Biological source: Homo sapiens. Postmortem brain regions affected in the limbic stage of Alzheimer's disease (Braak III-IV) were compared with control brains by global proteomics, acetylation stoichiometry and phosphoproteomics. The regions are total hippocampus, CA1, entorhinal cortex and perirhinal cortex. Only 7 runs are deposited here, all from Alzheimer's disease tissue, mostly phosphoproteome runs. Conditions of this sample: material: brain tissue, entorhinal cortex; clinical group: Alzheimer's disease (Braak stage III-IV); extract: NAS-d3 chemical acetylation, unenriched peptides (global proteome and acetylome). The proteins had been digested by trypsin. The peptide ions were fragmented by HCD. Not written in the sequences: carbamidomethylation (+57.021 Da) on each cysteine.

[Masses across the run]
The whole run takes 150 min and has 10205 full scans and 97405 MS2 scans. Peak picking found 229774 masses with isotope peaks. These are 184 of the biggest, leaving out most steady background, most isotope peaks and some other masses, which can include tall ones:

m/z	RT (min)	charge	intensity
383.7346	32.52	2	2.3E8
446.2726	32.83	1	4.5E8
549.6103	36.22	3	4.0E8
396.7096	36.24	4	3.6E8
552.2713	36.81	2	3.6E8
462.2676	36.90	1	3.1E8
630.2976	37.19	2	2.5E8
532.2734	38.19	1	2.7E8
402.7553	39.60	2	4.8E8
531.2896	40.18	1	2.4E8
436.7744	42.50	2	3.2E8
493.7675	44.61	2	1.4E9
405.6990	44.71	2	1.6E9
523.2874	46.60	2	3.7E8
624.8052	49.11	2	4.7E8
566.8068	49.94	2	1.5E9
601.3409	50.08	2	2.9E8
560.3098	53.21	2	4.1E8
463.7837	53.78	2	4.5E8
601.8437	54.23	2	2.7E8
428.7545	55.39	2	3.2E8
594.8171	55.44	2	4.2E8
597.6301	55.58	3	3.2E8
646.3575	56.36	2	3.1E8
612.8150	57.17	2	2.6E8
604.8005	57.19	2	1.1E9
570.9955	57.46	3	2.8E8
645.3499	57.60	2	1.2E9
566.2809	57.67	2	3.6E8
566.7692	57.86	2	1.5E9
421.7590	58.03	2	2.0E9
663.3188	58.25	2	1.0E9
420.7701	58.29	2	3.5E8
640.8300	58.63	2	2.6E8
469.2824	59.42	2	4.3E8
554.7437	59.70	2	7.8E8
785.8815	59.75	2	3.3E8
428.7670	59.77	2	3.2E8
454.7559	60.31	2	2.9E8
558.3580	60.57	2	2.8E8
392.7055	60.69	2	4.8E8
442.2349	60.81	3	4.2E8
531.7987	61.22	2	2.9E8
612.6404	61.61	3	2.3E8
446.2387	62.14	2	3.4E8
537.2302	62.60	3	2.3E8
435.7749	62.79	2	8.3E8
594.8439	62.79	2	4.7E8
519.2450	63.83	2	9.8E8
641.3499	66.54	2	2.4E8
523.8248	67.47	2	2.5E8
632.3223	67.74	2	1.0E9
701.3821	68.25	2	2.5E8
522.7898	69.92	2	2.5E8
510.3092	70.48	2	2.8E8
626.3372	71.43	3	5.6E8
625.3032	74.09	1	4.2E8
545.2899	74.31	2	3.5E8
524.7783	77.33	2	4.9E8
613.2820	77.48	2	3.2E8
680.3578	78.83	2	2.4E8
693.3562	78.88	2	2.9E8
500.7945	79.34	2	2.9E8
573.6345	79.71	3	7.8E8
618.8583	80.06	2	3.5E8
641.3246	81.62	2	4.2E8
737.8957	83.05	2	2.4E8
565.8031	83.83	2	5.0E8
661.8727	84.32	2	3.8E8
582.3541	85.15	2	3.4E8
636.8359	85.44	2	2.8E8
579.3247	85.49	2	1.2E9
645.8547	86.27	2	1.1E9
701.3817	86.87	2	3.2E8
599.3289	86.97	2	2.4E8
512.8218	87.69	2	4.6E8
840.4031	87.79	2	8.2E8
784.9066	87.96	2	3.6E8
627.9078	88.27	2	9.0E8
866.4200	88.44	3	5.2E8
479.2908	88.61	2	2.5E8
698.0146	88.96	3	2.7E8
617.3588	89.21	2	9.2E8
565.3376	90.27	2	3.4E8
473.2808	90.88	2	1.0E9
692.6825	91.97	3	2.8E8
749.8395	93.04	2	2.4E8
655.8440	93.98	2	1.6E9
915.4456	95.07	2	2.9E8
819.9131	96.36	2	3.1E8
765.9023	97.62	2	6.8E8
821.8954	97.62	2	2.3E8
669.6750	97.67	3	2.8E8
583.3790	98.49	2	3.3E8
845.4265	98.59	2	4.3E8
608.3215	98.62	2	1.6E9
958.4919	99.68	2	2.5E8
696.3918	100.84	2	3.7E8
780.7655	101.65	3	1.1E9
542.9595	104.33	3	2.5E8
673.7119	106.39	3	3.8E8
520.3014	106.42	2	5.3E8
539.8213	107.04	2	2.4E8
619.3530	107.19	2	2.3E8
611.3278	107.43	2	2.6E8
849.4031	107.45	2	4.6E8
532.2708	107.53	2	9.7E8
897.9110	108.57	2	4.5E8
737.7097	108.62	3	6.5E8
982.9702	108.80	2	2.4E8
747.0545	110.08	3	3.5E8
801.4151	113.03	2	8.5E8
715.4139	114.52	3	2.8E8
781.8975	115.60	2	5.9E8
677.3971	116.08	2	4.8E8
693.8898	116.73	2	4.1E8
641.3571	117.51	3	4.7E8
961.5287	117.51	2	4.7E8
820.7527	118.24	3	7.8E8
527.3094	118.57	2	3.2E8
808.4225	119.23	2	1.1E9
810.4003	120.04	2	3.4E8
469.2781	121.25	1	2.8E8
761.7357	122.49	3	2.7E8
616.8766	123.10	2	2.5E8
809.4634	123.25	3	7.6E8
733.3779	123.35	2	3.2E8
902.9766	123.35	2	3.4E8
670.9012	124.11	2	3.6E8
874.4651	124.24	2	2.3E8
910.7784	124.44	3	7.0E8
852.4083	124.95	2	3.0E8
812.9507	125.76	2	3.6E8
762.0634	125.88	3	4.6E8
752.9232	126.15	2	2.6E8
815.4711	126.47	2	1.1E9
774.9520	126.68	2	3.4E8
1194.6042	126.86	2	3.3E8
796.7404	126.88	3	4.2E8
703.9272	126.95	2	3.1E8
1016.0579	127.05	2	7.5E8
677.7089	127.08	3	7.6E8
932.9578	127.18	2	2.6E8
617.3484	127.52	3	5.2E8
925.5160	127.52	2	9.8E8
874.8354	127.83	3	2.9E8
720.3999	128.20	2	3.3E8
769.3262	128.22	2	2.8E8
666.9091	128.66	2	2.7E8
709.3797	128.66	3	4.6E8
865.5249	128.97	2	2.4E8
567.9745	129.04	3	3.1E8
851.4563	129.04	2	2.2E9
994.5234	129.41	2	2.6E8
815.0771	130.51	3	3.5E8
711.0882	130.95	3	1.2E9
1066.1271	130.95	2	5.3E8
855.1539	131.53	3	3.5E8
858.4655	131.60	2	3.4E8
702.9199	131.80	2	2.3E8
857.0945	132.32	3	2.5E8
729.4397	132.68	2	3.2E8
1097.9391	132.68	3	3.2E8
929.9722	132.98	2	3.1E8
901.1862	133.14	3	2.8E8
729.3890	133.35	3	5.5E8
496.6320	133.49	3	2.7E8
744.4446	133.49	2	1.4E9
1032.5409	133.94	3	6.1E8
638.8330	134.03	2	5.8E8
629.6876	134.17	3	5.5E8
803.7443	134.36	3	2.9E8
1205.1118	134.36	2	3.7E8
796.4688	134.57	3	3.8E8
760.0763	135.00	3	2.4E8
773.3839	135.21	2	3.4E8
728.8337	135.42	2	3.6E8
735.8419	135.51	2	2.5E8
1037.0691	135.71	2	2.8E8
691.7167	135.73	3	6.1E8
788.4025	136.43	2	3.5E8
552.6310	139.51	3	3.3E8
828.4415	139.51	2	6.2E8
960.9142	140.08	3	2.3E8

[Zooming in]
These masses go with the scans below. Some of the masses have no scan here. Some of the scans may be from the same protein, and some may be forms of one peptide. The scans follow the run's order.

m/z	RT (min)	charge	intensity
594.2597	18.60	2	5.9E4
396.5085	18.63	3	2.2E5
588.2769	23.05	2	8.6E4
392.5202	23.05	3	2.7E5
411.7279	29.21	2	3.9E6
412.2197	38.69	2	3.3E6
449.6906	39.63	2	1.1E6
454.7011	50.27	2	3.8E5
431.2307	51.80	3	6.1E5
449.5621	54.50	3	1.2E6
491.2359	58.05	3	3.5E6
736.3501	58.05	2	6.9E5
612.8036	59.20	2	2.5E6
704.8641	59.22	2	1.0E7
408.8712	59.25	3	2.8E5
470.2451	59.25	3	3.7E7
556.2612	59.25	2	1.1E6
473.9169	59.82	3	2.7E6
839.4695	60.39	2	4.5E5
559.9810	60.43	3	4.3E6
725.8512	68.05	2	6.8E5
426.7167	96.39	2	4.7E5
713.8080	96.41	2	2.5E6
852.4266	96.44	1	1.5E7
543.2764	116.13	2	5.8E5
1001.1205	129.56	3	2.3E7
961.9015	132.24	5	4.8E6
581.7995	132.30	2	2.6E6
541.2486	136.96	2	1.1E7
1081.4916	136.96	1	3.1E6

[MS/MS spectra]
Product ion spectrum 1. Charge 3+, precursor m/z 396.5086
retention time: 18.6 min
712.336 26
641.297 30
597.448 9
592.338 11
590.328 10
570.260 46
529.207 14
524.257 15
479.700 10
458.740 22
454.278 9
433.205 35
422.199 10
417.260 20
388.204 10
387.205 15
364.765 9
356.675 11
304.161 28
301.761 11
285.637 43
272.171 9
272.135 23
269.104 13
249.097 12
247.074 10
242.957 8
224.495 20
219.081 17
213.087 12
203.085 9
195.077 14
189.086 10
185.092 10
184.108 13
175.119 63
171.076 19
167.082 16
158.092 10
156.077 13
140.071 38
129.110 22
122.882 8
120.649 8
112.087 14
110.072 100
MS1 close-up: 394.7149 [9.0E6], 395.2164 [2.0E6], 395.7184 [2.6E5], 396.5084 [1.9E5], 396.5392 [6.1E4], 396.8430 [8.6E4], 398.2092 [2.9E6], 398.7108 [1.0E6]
Shortlist: {"QTDMAAHEER": "confident"}
From: Spectrin alpha chain, non-erythrocytic 1 (SPTAN1, Q13813)
Fragment ions:
110.072  immonium H
112.087  immonium R-NH3
158.092  y1-NH3
175.119  y1
203.085  MA internal
213.087  b2-NH3
219.081  DM-CO internal
247.074  DM internal
285.637  y4^2+
304.161  y2
356.675  y6^2+
422.199  y7^2+
433.205  y3
479.700  y8^2+
529.207  b5-H2O
570.260  y4
641.297  y5
712.336  y6

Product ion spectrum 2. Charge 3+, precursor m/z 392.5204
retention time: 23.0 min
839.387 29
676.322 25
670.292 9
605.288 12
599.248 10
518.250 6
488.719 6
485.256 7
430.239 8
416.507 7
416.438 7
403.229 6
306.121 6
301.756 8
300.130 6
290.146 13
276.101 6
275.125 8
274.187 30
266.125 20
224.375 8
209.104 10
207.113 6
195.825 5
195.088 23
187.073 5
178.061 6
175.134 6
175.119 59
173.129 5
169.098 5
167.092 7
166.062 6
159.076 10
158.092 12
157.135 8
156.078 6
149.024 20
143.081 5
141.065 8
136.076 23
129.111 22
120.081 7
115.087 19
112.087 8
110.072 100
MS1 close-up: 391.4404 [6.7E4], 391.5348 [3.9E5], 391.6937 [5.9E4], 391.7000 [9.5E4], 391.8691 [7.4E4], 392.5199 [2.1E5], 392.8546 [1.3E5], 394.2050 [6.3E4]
Shortlist: {"AAGHYASDEVR": "confident"}
From: Spectrin alpha chain, non-erythrocytic 1 (SPTAN1, Q13813)
Fragment ions:
110.072  immonium H
112.087  immonium R-NH3
115.087  a2
136.076  immonium Y
141.065  AS-H2O internal
143.081  b2
158.092  y1-NH3
159.076  AS internal
167.092  GH-CO internal
175.119  y1
195.088  GH internal
266.125  AGH internal
274.187  y2
403.229  y3
488.719  y8^2+
518.250  y4
605.288  y5
676.322  y6
839.387  y7

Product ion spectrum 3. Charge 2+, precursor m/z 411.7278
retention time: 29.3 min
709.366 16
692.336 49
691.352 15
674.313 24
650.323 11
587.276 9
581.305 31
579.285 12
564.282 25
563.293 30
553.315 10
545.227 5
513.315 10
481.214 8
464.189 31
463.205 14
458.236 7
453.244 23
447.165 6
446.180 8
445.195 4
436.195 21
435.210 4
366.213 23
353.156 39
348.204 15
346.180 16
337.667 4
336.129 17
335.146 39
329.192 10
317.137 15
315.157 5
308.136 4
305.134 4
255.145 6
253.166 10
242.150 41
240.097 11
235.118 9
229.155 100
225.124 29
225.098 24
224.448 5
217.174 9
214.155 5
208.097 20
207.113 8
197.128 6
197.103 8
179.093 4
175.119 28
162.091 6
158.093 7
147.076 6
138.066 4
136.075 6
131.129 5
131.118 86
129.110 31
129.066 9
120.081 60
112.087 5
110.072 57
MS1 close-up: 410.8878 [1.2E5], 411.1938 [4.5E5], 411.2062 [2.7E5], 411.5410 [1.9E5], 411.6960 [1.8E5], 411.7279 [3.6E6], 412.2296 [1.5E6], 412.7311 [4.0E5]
Shortlist: {"LQQSHPL": "confident"}
From: Spectrin alpha chain, non-erythrocytic 1 (SPTAN1, Q13813)
Fragment ions:
110.072  immonium H
197.103  SH-CO internal
214.155  a2
225.098  SH internal
225.124  b2-NH3
229.155  y2
235.118  HP internal
242.150  b2
335.146  QSH-H2O internal
337.667  b6-NH3^2+
346.180  b6^2+
348.204  y3-H2O
353.156  QSH internal
366.213  y3
453.244  y4
481.214  QQSH internal
563.293  y5-H2O
564.282  y5-NH3
581.305  y5
691.352  b6
692.336  y6-NH3
709.366  y6

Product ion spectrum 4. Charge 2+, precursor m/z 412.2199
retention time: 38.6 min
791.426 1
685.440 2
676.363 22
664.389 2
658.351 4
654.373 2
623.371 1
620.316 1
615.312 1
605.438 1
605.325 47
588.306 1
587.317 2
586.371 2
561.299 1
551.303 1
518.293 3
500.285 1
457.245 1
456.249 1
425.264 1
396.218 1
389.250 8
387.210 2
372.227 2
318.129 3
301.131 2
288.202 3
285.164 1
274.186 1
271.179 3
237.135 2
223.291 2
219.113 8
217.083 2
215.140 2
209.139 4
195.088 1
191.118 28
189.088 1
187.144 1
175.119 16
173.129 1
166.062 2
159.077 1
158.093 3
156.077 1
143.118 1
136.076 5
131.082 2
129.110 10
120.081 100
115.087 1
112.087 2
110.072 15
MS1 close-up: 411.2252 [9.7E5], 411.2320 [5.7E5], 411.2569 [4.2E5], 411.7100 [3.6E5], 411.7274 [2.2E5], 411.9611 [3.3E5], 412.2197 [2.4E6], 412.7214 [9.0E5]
Shortlist: {"FASETIR": "confident"}
From: Spectrin alpha chain, non-erythrocytic 1 (SPTAN1, Q13813)
Fragment ions:
112.087  immonium R-NH3
120.081  immonium F
131.082  AS-CO internal
158.093  y1-NH3
159.077  AS internal
175.119  y1
187.144  TI-CO internal
189.088  SE-CO internal
191.118  a2
215.140  TI internal
217.083  SE internal
219.113  b2
271.179  y2-NH3
288.202  y2
318.129  SET internal
372.227  y3-NH3
389.250  y3
500.285  y4-H2O
518.293  y4
587.317  y5-H2O
605.325  y5
658.351  y6-H2O
676.363  y6

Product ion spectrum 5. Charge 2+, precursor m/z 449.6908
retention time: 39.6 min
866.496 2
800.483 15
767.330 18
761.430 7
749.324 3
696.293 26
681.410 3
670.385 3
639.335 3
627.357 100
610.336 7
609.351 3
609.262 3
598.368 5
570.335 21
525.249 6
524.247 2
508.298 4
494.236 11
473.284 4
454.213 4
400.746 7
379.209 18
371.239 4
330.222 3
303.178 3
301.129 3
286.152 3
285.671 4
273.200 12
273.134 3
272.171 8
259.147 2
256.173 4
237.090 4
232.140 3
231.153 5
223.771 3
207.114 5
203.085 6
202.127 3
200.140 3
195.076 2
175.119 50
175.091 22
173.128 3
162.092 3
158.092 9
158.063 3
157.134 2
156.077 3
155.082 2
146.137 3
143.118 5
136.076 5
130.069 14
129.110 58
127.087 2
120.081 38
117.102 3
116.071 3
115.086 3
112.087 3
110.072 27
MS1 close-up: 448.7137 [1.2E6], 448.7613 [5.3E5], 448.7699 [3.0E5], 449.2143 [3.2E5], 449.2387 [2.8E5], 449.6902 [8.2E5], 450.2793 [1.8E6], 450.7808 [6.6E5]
Shortlist: {"MASDDFGR": "confident"}
From: Spectrin alpha chain, non-erythrocytic 1 (SPTAN1, Q13813)
Fragment ions:
112.087  immonium R-NH3
120.081  immonium F
158.092  y1-NH3
175.091  a2
175.119  y1
203.085  b2
232.140  y2
379.209  y3
494.236  y4
609.262  y5
696.293  y6
749.324  y7-H2O
767.330  y7

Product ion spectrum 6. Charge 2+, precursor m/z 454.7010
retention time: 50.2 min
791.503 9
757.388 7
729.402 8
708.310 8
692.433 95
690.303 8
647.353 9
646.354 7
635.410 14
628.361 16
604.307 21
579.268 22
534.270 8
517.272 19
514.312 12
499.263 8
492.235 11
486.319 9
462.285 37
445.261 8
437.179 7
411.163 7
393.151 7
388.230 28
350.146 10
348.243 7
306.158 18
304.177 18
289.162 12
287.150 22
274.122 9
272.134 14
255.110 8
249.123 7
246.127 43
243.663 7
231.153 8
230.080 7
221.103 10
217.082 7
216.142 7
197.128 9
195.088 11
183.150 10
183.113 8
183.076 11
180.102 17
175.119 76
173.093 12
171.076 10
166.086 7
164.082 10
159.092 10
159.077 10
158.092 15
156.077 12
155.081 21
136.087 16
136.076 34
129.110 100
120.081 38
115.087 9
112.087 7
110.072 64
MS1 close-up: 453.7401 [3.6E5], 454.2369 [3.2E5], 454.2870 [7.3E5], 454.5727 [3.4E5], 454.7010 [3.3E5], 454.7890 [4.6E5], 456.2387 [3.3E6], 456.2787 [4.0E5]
Shortlist: {"EAESWMR": "confident"}
From: Spectrin alpha chain, non-erythrocytic 1 (SPTAN1, Q13813)
Fragment ions:
112.087  immonium R-NH3
158.092  y1-NH3
159.092  immonium W
173.093  a2
175.119  y1
183.076  b2-H2O
306.158  y2
492.235  y3
579.268  y4
690.303  y5-H2O
708.310  y5

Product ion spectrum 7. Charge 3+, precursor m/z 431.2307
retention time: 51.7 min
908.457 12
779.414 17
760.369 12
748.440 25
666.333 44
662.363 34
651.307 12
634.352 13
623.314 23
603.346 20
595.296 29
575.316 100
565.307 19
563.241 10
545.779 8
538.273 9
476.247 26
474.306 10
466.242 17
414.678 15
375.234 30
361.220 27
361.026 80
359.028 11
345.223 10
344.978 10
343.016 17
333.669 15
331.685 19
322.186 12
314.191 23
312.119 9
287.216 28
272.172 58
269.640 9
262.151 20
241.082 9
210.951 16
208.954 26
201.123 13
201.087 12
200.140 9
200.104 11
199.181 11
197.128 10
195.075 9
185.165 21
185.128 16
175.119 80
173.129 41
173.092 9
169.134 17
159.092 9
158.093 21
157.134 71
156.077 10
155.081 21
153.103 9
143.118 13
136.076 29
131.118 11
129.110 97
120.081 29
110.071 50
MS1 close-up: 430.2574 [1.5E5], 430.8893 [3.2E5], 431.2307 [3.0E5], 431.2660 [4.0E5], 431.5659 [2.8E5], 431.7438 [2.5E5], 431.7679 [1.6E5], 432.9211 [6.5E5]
Shortlist: {"ALQAEIAGHEPR": "confident"}
From: Spectrin alpha chain, non-erythrocytic 1 (SPTAN1, Q13813)
Fragment ions:
110.071  immonium H
157.134  a2
158.093  y1-NH3
175.119  y1
185.128  b2
269.640  y4^2+
272.172  y2
333.669  y6^2+
538.273  y4
595.296  y5
666.333  y6
779.414  y7
908.457  y8

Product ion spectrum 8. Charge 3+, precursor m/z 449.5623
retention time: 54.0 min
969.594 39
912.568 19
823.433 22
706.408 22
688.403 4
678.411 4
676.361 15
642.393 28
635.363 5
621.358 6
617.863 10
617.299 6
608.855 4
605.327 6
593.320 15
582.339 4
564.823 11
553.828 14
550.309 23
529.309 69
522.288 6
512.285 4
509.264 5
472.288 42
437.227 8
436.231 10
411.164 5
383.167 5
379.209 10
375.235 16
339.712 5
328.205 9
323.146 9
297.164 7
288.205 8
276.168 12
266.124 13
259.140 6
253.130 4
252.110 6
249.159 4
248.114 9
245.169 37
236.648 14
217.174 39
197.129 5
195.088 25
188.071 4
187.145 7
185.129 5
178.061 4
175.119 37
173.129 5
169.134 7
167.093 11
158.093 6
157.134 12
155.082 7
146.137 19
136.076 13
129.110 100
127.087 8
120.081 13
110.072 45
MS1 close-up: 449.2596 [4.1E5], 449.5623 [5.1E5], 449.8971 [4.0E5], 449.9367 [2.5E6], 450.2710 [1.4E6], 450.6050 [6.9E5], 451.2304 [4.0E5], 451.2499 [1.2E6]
Against scan 4, this peptide measures about 523.24 Da heavier. Shared peaks include scan 4's y1, y2, y5 and y6.
Shortlist: {"ISEGHFASETIR": "fairly confident"}
From: Spectrin alpha chain, non-erythrocytic 1 (SPTAN1, Q13813)
Fragment ions:
110.072  immonium H
120.081  immonium F
158.093  y1-NH3
173.129  a2
175.119  y1
288.205  y2
509.264  y9^2+
605.327  y5
617.299  y11^2+
676.361  y6
823.433  y7

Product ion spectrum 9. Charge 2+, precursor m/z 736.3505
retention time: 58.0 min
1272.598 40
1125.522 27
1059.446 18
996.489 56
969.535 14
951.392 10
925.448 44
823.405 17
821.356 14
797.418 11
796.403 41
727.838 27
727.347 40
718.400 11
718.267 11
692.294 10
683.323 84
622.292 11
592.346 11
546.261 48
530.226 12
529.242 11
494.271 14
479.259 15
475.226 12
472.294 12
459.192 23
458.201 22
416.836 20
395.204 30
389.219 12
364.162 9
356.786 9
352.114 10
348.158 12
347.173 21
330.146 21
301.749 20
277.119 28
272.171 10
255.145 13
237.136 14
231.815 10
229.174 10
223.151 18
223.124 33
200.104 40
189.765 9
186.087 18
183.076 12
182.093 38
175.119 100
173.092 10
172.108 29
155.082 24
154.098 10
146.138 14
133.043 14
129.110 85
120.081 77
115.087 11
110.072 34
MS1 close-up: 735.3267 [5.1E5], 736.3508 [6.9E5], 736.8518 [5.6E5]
Shortlist: {"QAFEAELHANADR": "confident"}
From: Spectrin alpha chain, non-erythrocytic 1 (SPTAN1, Q13813)
Fragment ions:
110.072  immonium H
120.081  immonium F
172.108  a2
175.119  y1
182.093  b2-H2O
183.076  b2-NH3
186.087  AN internal
200.104  b2
277.119  FE internal
330.146  b3-NH3
347.173  b3
348.158  AFE internal
458.201  b4-H2O
459.192  b4-NH3
475.226  y4
529.242  b5-H2O
530.226  b5-NH3
546.261  y5
683.323  y6
727.347  precursor-H2O^2+
727.838  precursor-NH3^2+
796.403  y7
925.448  y8
996.489  y9
1125.522  y10
1272.598  y11

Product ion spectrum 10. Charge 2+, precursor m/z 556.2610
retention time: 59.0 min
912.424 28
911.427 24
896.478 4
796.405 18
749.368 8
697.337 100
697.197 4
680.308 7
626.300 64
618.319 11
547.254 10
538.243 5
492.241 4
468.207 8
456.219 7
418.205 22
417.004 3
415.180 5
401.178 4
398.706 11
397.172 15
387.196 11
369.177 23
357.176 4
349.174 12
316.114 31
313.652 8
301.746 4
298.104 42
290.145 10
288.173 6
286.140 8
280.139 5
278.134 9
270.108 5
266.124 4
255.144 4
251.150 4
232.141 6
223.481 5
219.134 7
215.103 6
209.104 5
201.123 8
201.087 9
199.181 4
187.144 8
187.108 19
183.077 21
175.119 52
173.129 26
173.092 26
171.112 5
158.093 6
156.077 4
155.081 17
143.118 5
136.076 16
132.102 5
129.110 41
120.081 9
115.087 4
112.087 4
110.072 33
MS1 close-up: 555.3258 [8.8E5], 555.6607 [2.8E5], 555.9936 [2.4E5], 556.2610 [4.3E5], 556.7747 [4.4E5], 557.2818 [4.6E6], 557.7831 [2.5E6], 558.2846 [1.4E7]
Shortlist: {"EADVAAHQDR": "confident"}
From: Spectrin alpha chain, non-erythrocytic 1 (SPTAN1, Q13813)
Fragment ions:
110.072  immonium H
112.087  immonium R-NH3
143.118  VA-CO internal
158.093  y1-NH3
171.112  VA internal
173.092  a2
175.119  y1
183.077  b2-H2O
187.108  DV-CO internal
201.087  b2
209.104  AH internal
215.103  DV internal
266.124  HQ internal
280.139  AAH internal
286.140  ADV internal
290.145  y2
298.104  b3-H2O
313.652  y5^2+
316.114  b3
349.174  y6^2+
357.176  ADVA internal
397.172  b4-H2O
398.706  y7^2+
401.178  y3-NH3
415.180  b4
418.205  y3
456.219  y8^2+
468.207  b5-H2O
547.254  precursor-H2O^2+
626.300  y5
680.308  y6-NH3
697.337  y6
796.405  y7
911.427  y8
912.424  y8 iso1

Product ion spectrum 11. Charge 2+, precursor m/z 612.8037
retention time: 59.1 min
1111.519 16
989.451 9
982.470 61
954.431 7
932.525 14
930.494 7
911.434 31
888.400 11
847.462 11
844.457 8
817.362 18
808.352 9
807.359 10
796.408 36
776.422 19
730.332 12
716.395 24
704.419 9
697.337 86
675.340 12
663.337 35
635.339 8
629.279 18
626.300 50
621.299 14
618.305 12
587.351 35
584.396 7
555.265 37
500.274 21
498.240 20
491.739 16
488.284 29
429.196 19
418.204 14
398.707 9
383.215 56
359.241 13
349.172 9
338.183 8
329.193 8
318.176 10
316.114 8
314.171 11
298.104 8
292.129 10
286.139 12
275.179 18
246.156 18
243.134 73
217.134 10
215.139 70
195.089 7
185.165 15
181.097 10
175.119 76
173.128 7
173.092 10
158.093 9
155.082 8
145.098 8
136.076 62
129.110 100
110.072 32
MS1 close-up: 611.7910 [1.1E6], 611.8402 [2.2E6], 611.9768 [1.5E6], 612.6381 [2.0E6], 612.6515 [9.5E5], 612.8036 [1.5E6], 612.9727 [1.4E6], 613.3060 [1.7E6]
Compared with scan 10, this peptide measures about 113.09 Da heavier. Shared peaks include that scan's y1, y3, y5, y6, y6^2+, y7, y7^2+ and y8. Moved by the same mass: that scan's b2 to 314.171 (b3 here), b3 to 429.196 (b4 here).
Shortlist: {"LEADVAAHQDR": "confident"}
From: Spectrin alpha chain, non-erythrocytic 1 (SPTAN1, Q13813)
Fragment ions:
110.072  immonium H
158.093  y1-NH3
175.119  y1
215.139  a2
243.134  b2
286.139  ADV internal
298.104  EAD-H2O internal
314.171  b3
316.114  EAD internal
349.172  y6^2+
398.707  y7^2+
418.204  y3
429.196  b4
491.739  y9^2+
555.265  y4
626.300  y5
697.337  y6
796.408  y7
911.434  y8
982.470  y9
1111.519  y10

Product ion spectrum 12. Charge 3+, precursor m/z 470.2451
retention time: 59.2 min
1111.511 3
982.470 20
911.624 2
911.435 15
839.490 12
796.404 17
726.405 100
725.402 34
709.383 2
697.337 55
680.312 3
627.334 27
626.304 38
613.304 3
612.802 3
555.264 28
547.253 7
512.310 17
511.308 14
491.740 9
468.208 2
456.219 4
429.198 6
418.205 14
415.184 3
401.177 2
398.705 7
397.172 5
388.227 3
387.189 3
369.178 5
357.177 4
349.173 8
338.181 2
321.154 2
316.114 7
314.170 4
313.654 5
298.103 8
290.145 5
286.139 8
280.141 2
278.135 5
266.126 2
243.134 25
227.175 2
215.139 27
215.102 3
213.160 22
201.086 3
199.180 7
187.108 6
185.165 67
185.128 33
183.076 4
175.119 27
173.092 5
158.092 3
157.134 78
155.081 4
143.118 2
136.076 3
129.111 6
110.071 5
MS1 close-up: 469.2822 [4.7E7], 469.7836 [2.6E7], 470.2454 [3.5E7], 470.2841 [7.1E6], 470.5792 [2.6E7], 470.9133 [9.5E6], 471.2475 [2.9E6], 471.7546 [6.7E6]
Compared with scan 11, the neutral mass is about 184.12 Da heavier. The peaks in common include that scan's y6, y6^2+, y7, y7^2+, y8, y9, y9^2+ and y10.
Shortlist: {"ALLEADVAAHQDR": "confident"}
From: Spectrin alpha chain, non-erythrocytic 1 (SPTAN1, Q13813)
Fragment ions:
110.071  immonium H
157.134  a2
158.092  y1-NH3
173.092  EA-CO internal
175.119  y1
183.076  EA-H2O internal
185.128  b2
187.108  DV-CO internal
199.180  LL-CO internal
201.086  EA internal
215.102  DV internal
215.139  LE-CO internal
227.175  LL internal
243.134  LE internal
266.126  HQ internal
278.135  y4^2+
280.141  AAH internal
286.139  ADV internal
290.145  y2
298.103  EAD-H2O internal
313.654  y5^2+
314.170  LEA internal
316.114  EAD internal
349.173  y6^2+
357.177  ADVA internal
398.705  y7^2+
401.177  y3-NH3
415.184  EADV internal
418.205  y3
429.198  LEAD internal
456.219  y8^2+
491.740  y9^2+
547.253  y10-H2O^2+
555.264  y4
612.802  y11^2+
613.304  y11^2+ iso1
626.304  y5
680.312  y6-NH3
697.337  y6
796.404  y7
911.435  y8
982.470  y9
1111.511  y10

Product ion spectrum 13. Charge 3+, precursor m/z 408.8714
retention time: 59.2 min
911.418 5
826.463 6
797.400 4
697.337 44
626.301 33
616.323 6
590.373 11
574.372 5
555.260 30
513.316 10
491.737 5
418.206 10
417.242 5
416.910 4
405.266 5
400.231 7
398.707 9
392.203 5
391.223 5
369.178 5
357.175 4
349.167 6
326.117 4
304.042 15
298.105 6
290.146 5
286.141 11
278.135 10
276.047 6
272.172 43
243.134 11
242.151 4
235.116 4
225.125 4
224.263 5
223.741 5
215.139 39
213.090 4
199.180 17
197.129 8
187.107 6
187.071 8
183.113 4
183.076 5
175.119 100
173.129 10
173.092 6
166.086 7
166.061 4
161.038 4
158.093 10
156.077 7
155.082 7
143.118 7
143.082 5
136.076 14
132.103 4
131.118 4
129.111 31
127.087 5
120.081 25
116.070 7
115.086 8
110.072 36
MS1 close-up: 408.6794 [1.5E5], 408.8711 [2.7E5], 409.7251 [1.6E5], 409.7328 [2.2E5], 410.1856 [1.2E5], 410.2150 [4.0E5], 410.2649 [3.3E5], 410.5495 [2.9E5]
Same neutral mass as scan 11, in a different charge state and at about the same time. Recurring here: that scan's b2, y1, y3, y4, y5, y6, y7^2+ and y9^2+.
Shortlist: {"LEADVAAHQDR": "confident"}
From: Spectrin alpha chain, non-erythrocytic 1 (SPTAN1, Q13813)
Fragment ions:
110.072  immonium H
115.086  AA-CO internal
143.082  AA internal
158.093  y1-NH3
175.119  y1
187.071  AD internal
215.139  a2
225.125  b2-H2O
242.151  VAA internal
243.134  b2
278.135  y4^2+
286.141  ADV internal
290.146  y2
357.175  ADVA internal
398.707  y7^2+
418.206  y3
491.737  y9^2+
555.260  y4
626.301  y5
697.337  y6

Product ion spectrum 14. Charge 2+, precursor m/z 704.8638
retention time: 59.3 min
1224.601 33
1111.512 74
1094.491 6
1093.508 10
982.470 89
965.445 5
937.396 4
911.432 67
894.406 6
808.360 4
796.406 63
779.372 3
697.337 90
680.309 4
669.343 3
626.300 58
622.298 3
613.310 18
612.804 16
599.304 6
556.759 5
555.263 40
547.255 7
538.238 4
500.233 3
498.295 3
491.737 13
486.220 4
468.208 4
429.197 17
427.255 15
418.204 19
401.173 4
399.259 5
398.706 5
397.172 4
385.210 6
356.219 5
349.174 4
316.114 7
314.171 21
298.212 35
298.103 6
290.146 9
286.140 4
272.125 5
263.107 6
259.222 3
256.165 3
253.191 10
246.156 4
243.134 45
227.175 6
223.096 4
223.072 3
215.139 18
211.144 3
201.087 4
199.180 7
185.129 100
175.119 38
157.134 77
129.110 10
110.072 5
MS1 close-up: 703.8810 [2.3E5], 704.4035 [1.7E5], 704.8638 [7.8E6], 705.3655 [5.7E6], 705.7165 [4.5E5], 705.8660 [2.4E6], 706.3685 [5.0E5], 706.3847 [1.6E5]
The same neutral mass as scan 12, at another charge and at about the same time. Shared peaks include that scan's y6^2+, y7, y7^2+, y8, y9, y9^2+, y10 and y11^2+.
Shortlist: {"ALLEADVAAHQDR": "confident"}
From: Spectrin alpha chain, non-erythrocytic 1 (SPTAN1, Q13813)
Fragment ions:
110.072  immonium H
157.134  a2
175.119  y1
185.129  b2
199.180  LL-CO internal
201.087  EA internal
215.139  LE-CO internal
227.175  LL internal
243.134  LE internal
286.140  ADV internal
290.146  y2
298.103  EAD-H2O internal
298.212  b3
314.171  LEA internal
316.114  EAD internal
349.174  y6^2+
356.219  LLE internal
398.706  y7^2+
399.259  a4
418.204  y3
427.255  b4
429.197  LEAD internal
491.737  y9^2+
498.295  b5
538.238  y4-NH3
547.255  y10-H2O^2+
555.263  y4
612.804  y11^2+
613.310  y11^2+ iso1
626.300  y5
669.343  y12^2+
680.309  y6-NH3
697.337  y6
779.372  y7-NH3
796.406  y7
894.406  y8-NH3
911.432  y8
965.445  y9-NH3
982.470  y9
1093.508  y10-H2O
1094.491  y10-NH3
1111.512  y10
1224.601  y11

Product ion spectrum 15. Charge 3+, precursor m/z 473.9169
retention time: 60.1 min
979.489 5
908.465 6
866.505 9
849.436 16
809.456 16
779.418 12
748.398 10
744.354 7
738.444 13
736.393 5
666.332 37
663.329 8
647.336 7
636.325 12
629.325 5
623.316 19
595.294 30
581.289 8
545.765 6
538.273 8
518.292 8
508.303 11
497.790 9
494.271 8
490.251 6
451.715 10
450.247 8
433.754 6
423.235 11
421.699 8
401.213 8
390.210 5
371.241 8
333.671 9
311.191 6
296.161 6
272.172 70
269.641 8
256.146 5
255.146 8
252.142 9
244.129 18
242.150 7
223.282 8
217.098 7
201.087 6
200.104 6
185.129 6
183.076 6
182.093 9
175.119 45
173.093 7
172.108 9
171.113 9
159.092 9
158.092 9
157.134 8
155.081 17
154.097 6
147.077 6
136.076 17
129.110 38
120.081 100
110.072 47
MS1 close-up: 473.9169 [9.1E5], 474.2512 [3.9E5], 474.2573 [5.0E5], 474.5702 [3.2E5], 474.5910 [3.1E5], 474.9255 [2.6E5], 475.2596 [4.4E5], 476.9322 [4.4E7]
Compared with scan 7, this peptide measures about 128.06 Da heavier. The peaks in common include scan 7's y2, y4, y4^2+, y5, y6, y6^2+, y7 and y8.
Shortlist: {"QALQAEIAGHEPR": "confident"}
From: Spectrin alpha chain, non-erythrocytic 1 (SPTAN1, Q13813)
Fragment ions:
110.072  immonium H
157.134  AL-CO internal
158.092  y1-NH3
172.108  a2
173.093  AE-CO internal
175.119  y1
182.093  b2-H2O
183.076  b2-NH3
185.129  AL internal
200.104  b2
201.087  AE internal
242.150  LQ internal
255.146  y2-NH3
269.641  y4^2+
272.172  y2
296.161  b3-NH3
333.671  y6^2+
390.210  y7^2+
401.213  y3
423.235  b4-H2O
490.251  y9^2+
494.271  b5-H2O
538.273  y4
545.765  y10-NH3^2+
595.294  y5
623.316  b12^2+
666.332  y6
736.393  b7-H2O
779.418  y7
908.465  y8
979.489  y9

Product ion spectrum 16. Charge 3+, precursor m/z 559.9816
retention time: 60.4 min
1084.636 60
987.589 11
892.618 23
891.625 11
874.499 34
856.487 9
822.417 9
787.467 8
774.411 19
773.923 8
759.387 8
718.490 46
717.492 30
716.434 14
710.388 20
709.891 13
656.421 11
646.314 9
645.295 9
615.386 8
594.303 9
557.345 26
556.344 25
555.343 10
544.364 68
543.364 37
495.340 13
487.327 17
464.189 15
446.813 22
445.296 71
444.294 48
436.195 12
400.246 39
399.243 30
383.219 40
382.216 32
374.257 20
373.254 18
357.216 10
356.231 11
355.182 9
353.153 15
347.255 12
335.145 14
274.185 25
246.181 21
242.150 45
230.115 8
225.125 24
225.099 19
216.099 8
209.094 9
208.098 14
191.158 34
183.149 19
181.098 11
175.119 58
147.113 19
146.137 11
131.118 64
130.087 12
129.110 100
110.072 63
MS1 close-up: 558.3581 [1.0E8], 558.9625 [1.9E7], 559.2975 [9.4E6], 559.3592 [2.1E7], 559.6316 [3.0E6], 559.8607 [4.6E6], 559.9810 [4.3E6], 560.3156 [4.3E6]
Shortlist: {"LQQSHPLSATQIQVK": "confident"}
From: Spectrin alpha chain, non-erythrocytic 1 (SPTAN1, Q13813)
Fragment ions:
110.072  immonium H
130.087  y1-NH3
147.113  y1
225.125  b2-NH3
242.150  b2
246.181  y2
356.231  y3-H2O
357.216  y3-NH3
487.327  y4
594.303  b5
615.386  y5
709.891  y13-H2O^2+
710.388  y13-NH3^2+
716.434  y6
773.923  y14-H2O^2+
774.411  y14-NH3^2+
787.467  y7
856.487  y8-H2O
874.499  y8
987.589  y9
1084.636  y10

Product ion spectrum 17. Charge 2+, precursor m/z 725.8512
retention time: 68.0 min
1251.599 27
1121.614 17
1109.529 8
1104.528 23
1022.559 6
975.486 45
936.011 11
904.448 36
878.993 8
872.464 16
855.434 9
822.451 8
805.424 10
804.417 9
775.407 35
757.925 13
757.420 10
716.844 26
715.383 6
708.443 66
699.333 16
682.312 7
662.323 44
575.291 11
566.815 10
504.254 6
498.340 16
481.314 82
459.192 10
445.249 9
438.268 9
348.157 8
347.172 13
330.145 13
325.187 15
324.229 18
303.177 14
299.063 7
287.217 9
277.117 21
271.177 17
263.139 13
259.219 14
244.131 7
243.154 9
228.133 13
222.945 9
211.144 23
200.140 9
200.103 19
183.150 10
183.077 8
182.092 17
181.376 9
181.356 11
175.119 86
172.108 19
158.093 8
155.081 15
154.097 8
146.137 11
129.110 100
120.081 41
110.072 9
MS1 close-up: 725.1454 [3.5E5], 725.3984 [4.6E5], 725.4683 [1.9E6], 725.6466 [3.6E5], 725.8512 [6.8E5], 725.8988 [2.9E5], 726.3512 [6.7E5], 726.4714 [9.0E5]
Shortlist: {"QAFEAELSANQSR": "confident"}
From: Spectrin alpha chain, non-erythrocytic 1 (SPTAN1, Q13813)
Fragment ions:
120.081  immonium F
158.093  y1-NH3
172.108  a2
175.119  y1
182.092  b2-H2O
183.077  b2-NH3
200.103  b2
277.117  FE internal
330.145  b3-NH3
347.172  b3
348.157  AFE internal
459.192  b4-NH3
504.254  y4
575.291  y5
662.323  y6
716.844  precursor-H2O^2+
775.407  y7
904.448  y8
975.486  y9
1104.528  y10
1251.599  y11

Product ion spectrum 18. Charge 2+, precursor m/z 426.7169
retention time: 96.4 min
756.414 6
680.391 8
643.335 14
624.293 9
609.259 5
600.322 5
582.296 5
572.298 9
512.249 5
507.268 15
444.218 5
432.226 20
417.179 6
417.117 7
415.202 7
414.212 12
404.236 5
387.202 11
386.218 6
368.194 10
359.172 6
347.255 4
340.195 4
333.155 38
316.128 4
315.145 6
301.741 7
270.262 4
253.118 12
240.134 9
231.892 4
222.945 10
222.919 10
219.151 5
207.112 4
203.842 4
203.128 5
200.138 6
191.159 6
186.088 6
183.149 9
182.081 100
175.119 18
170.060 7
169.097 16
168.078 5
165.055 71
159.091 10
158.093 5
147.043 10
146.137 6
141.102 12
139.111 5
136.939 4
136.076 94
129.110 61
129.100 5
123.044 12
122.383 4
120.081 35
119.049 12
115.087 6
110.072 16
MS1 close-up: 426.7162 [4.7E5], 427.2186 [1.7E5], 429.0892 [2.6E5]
Shortlist: {"QGFVPAAY": "confident"}
From: Spectrin alpha chain, non-erythrocytic 1 (SPTAN1, Q13813)
Fragment ions:
120.081  immonium F
136.076  immonium Y
141.102  PA-CO internal
158.093  a2
168.078  b2-H2O
169.097  PA internal
182.081  y1
186.088  b2
240.134  PAA internal
253.118  y2
315.145  b3-H2O
316.128  b3-NH3
333.155  b3
414.212  b4-H2O
415.202  b4-NH3
432.226  b4
512.249  b5-NH3
582.296  b6-H2O
600.322  b6

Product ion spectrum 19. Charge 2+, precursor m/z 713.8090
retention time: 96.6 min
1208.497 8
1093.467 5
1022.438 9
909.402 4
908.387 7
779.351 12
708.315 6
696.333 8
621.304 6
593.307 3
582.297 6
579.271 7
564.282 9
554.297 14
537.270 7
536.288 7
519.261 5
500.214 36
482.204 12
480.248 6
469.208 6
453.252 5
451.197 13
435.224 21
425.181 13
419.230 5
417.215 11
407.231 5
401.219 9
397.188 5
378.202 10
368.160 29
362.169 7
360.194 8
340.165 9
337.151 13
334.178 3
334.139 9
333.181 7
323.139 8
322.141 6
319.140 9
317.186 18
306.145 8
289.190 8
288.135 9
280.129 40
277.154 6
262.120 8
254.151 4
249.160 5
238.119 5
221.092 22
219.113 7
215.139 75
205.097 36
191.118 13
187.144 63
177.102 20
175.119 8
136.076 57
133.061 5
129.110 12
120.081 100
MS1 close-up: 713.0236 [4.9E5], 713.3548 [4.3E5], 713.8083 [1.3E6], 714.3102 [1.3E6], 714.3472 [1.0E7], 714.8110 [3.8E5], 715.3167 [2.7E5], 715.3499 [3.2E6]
Compared with scan 6, the neutral mass is about 518.22 Da heavier. Shared peaks include that scan's y1, y4 and y5.
Shortlist: {"FADANEAESWMR": "fairly confident"}
From: Spectrin alpha chain, non-erythrocytic 1 (SPTAN1, Q13813)
Fragment ions:
120.081  immonium F
175.119  y1
191.118  a2
219.113  b2
306.145  a3
334.139  b3
579.271  y4
708.315  y5
779.351  y6
908.387  y7
1022.438  y8
1093.467  y9
1208.497  y10

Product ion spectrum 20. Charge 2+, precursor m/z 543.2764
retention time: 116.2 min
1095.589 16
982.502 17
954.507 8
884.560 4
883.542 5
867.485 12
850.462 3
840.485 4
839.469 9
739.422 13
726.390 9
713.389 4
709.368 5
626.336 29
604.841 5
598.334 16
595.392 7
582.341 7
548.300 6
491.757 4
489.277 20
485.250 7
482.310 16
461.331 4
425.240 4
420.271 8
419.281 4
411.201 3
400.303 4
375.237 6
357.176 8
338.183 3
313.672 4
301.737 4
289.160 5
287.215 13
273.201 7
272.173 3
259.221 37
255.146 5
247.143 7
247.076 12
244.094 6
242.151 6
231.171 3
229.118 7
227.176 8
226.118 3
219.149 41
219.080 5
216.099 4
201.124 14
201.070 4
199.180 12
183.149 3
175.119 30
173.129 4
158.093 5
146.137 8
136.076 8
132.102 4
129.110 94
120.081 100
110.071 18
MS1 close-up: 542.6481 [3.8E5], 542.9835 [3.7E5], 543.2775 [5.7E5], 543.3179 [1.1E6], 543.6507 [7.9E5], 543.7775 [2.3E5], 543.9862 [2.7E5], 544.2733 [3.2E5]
Shortlist: {"MDLQLFYR": "confident"}
From: Spectrin alpha chain, non-erythrocytic 1 (SPTAN1, Q13813)
Fragment ions:
120.081  immonium F
136.076  immonium Y
158.093  y1-NH3
175.119  y1
219.080  a2
247.076  b2
338.183  y2
357.176  DLQ internal
485.250  y3
598.334  y4
709.368  y5-NH3
726.390  y5
839.469  y6
954.507  y7

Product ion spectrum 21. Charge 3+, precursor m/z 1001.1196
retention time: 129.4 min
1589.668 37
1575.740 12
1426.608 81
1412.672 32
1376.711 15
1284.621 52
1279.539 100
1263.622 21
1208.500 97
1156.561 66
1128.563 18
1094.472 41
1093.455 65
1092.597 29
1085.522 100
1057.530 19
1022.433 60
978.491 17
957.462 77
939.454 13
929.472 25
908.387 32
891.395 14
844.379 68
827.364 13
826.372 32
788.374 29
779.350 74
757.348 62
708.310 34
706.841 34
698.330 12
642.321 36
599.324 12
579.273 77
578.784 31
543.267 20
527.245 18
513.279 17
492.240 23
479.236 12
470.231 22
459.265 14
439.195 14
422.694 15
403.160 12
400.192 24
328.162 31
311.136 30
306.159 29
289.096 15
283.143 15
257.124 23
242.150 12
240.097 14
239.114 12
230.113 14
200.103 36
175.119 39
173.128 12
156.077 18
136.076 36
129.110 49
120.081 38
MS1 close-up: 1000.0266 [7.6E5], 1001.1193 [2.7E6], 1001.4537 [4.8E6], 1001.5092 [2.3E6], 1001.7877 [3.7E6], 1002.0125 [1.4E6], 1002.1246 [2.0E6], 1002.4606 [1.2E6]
Relative to scan 19, the neutral mass is about 1574.73 Da heavier. Recurring here: that scan's y1, y4, y5, y6, y7, y8 and y10.
Shortlist: {"RQDLEDSLQAQQYFADANEAESWMR": "confident"}
From: Spectrin alpha chain, non-erythrocytic 1 (SPTAN1, Q13813)
Fragment ions:
120.081  immonium F
136.076  immonium Y
175.119  y1
200.103  QA internal
242.150  LQ internal
257.124  QQ internal
306.159  y2
328.162  QAQ internal
400.192  b3
403.160  ESW internal
422.694  b7^2+
439.195  QYF internal
470.231  b8-H2O^2+
479.236  b8^2+
492.240  y3
513.279  b4
543.267  b9^2+
578.784  b10^2+
579.273  y4
642.321  b5
698.330  b12-NH3^2+
706.841  b12^2+
708.310  y5
757.348  b6
779.350  y6
788.374  b13^2+
826.372  b7-H2O
844.379  b7
908.387  y7
929.472  a8
939.454  b8-H2O
957.462  b8
1022.433  y8
1057.530  a9
1085.522  b9
1128.563  a10
1156.561  b10
1208.500  y10
1279.539  y11
1284.621  b11
1412.672  b12
1426.608  y12
1575.740  b13
1589.668  y13

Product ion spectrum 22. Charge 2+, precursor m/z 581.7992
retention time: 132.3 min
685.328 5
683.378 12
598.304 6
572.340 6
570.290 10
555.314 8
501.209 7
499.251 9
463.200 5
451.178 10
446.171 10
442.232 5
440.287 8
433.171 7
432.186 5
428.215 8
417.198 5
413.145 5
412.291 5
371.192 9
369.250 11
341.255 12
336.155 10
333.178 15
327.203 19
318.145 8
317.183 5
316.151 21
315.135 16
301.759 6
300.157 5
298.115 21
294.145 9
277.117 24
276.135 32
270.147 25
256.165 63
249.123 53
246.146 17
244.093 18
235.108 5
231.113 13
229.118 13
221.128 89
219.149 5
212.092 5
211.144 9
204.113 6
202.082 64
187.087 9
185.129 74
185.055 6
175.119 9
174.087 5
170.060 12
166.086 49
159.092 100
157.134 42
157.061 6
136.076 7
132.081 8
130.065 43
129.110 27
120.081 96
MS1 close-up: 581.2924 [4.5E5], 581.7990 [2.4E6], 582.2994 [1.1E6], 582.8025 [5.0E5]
Shortlist: {"LAALADQWQF": "confident"}
From: Spectrin alpha chain, non-erythrocytic 1 (SPTAN1, Q13813)
Fragment ions:
120.081  immonium F
157.134  a2
159.092  immonium W
166.086  y1
185.129  b2
244.093  DQ internal
256.165  b3
276.135  y2-H2O
277.117  y2-NH3
294.145  y2
300.157  LAD internal
327.203  AALA internal
341.255  a4
369.250  b4
371.192  ALAD internal
412.291  a5
428.215  LADQ internal
440.287  b5
463.200  y3-NH3
501.209  ADQW internal
555.314  b6
683.378  b7

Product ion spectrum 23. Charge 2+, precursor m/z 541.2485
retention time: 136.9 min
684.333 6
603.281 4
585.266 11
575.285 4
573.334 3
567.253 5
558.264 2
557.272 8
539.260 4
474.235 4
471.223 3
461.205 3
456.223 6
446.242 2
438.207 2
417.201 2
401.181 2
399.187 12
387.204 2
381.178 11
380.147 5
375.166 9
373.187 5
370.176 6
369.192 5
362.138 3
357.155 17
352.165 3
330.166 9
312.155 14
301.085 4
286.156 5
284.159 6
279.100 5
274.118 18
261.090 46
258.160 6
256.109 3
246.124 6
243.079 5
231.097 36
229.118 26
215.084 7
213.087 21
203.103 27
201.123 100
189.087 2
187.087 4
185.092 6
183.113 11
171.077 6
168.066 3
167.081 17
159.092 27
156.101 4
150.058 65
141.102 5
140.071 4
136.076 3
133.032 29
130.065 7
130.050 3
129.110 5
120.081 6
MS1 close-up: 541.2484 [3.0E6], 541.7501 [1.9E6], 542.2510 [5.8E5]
Shortlist: {"DLTSWVTEM": "confident"}
From: Spectrin alpha chain, non-erythrocytic 1 (SPTAN1, Q13813)
Fragment ions:
150.058  y1
159.092  immonium W
171.077  TS-H2O internal
189.087  TS internal
201.123  a2
203.103  TE-CO internal
213.087  TE-H2O internal
229.118  b2
231.097  TE internal
246.124  SW-CO internal
256.109  SW-H2O internal
258.160  WV-CO internal
261.090  y2-H2O
274.118  SW internal
279.100  y2
286.156  WV internal
312.155  b3-H2O
330.166  b3
357.155  TSW-H2O internal
362.138  y3-H2O
369.192  WVT-H2O internal
373.187  SWV internal
375.166  TSW internal
380.147  y3
387.204  WVT internal
399.187  b4-H2O
417.201  b4
461.205  y4-H2O
474.235  TSWV internal
575.285  a5
585.266  b5-H2O
603.281  b5
684.333  b6-H2O

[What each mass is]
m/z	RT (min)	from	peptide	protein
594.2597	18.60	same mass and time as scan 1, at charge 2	QTDMAAHEER	SPTAN1
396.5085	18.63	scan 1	QTDMAAHEER	SPTAN1
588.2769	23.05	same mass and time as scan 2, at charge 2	AAGHYASDEVR	SPTAN1
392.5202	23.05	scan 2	AAGHYASDEVR	SPTAN1
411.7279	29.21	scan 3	LQQSHPL	SPTAN1
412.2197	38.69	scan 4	FASETIR	SPTAN1
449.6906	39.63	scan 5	MASDDFGR	SPTAN1
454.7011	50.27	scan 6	EAESWMR	SPTAN1
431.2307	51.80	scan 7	ALQAEIAGHEPR	SPTAN1
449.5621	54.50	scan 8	ISEGHFASETIR	SPTAN1
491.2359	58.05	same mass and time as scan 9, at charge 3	QAFEAELHANADR	SPTAN1
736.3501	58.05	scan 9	QAFEAELHANADR	SPTAN1
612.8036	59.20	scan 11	LEADVAAHQDR	SPTAN1
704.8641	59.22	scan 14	ALLEADVAAHQDR	SPTAN1
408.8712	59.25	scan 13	LEADVAAHQDR	SPTAN1
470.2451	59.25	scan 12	ALLEADVAAHQDR	SPTAN1
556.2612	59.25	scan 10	EADVAAHQDR	SPTAN1
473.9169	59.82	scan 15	QALQAEIAGHEPR	SPTAN1
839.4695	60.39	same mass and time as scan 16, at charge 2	LQQSHPLSATQIQVK	SPTAN1
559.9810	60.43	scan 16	LQQSHPLSATQIQVK	SPTAN1
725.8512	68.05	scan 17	QAFEAELSANQSR	SPTAN1
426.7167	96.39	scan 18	QGFVPAAY	SPTAN1
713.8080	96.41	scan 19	FADANEAESWMR	SPTAN1
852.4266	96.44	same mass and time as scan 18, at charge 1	QGFVPAAY	SPTAN1
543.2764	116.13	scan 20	MDLQLFYR	SPTAN1
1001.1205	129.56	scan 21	RQDLEDSLQAQQYFADANEAESWMR	SPTAN1
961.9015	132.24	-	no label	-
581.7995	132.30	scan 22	LAALADQWQF	SPTAN1
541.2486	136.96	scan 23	DLTSWVTEM	SPTAN1
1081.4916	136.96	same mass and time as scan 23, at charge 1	DLTSWVTEM	SPTAN1

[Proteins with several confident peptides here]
- Scans 1, 2, 3, 4, 5, 6, 7, 8, 9, 10, 11, 12, 13, 14, 15, 16, 17, 18, 19, 20, 21, 22 and 23: 21 peptides of Spectrin alpha chain, non-erythrocytic 1 (SPTAN1, Q13813). These scans cover residues 110-121, 195-204, 278-285, 321-335, 372-380, 429-439, 467-474, 615-627, 721-733, 827-839, 883-907, 1013-1020, 1593-1605 and 1633-1642 of its 2472 residues.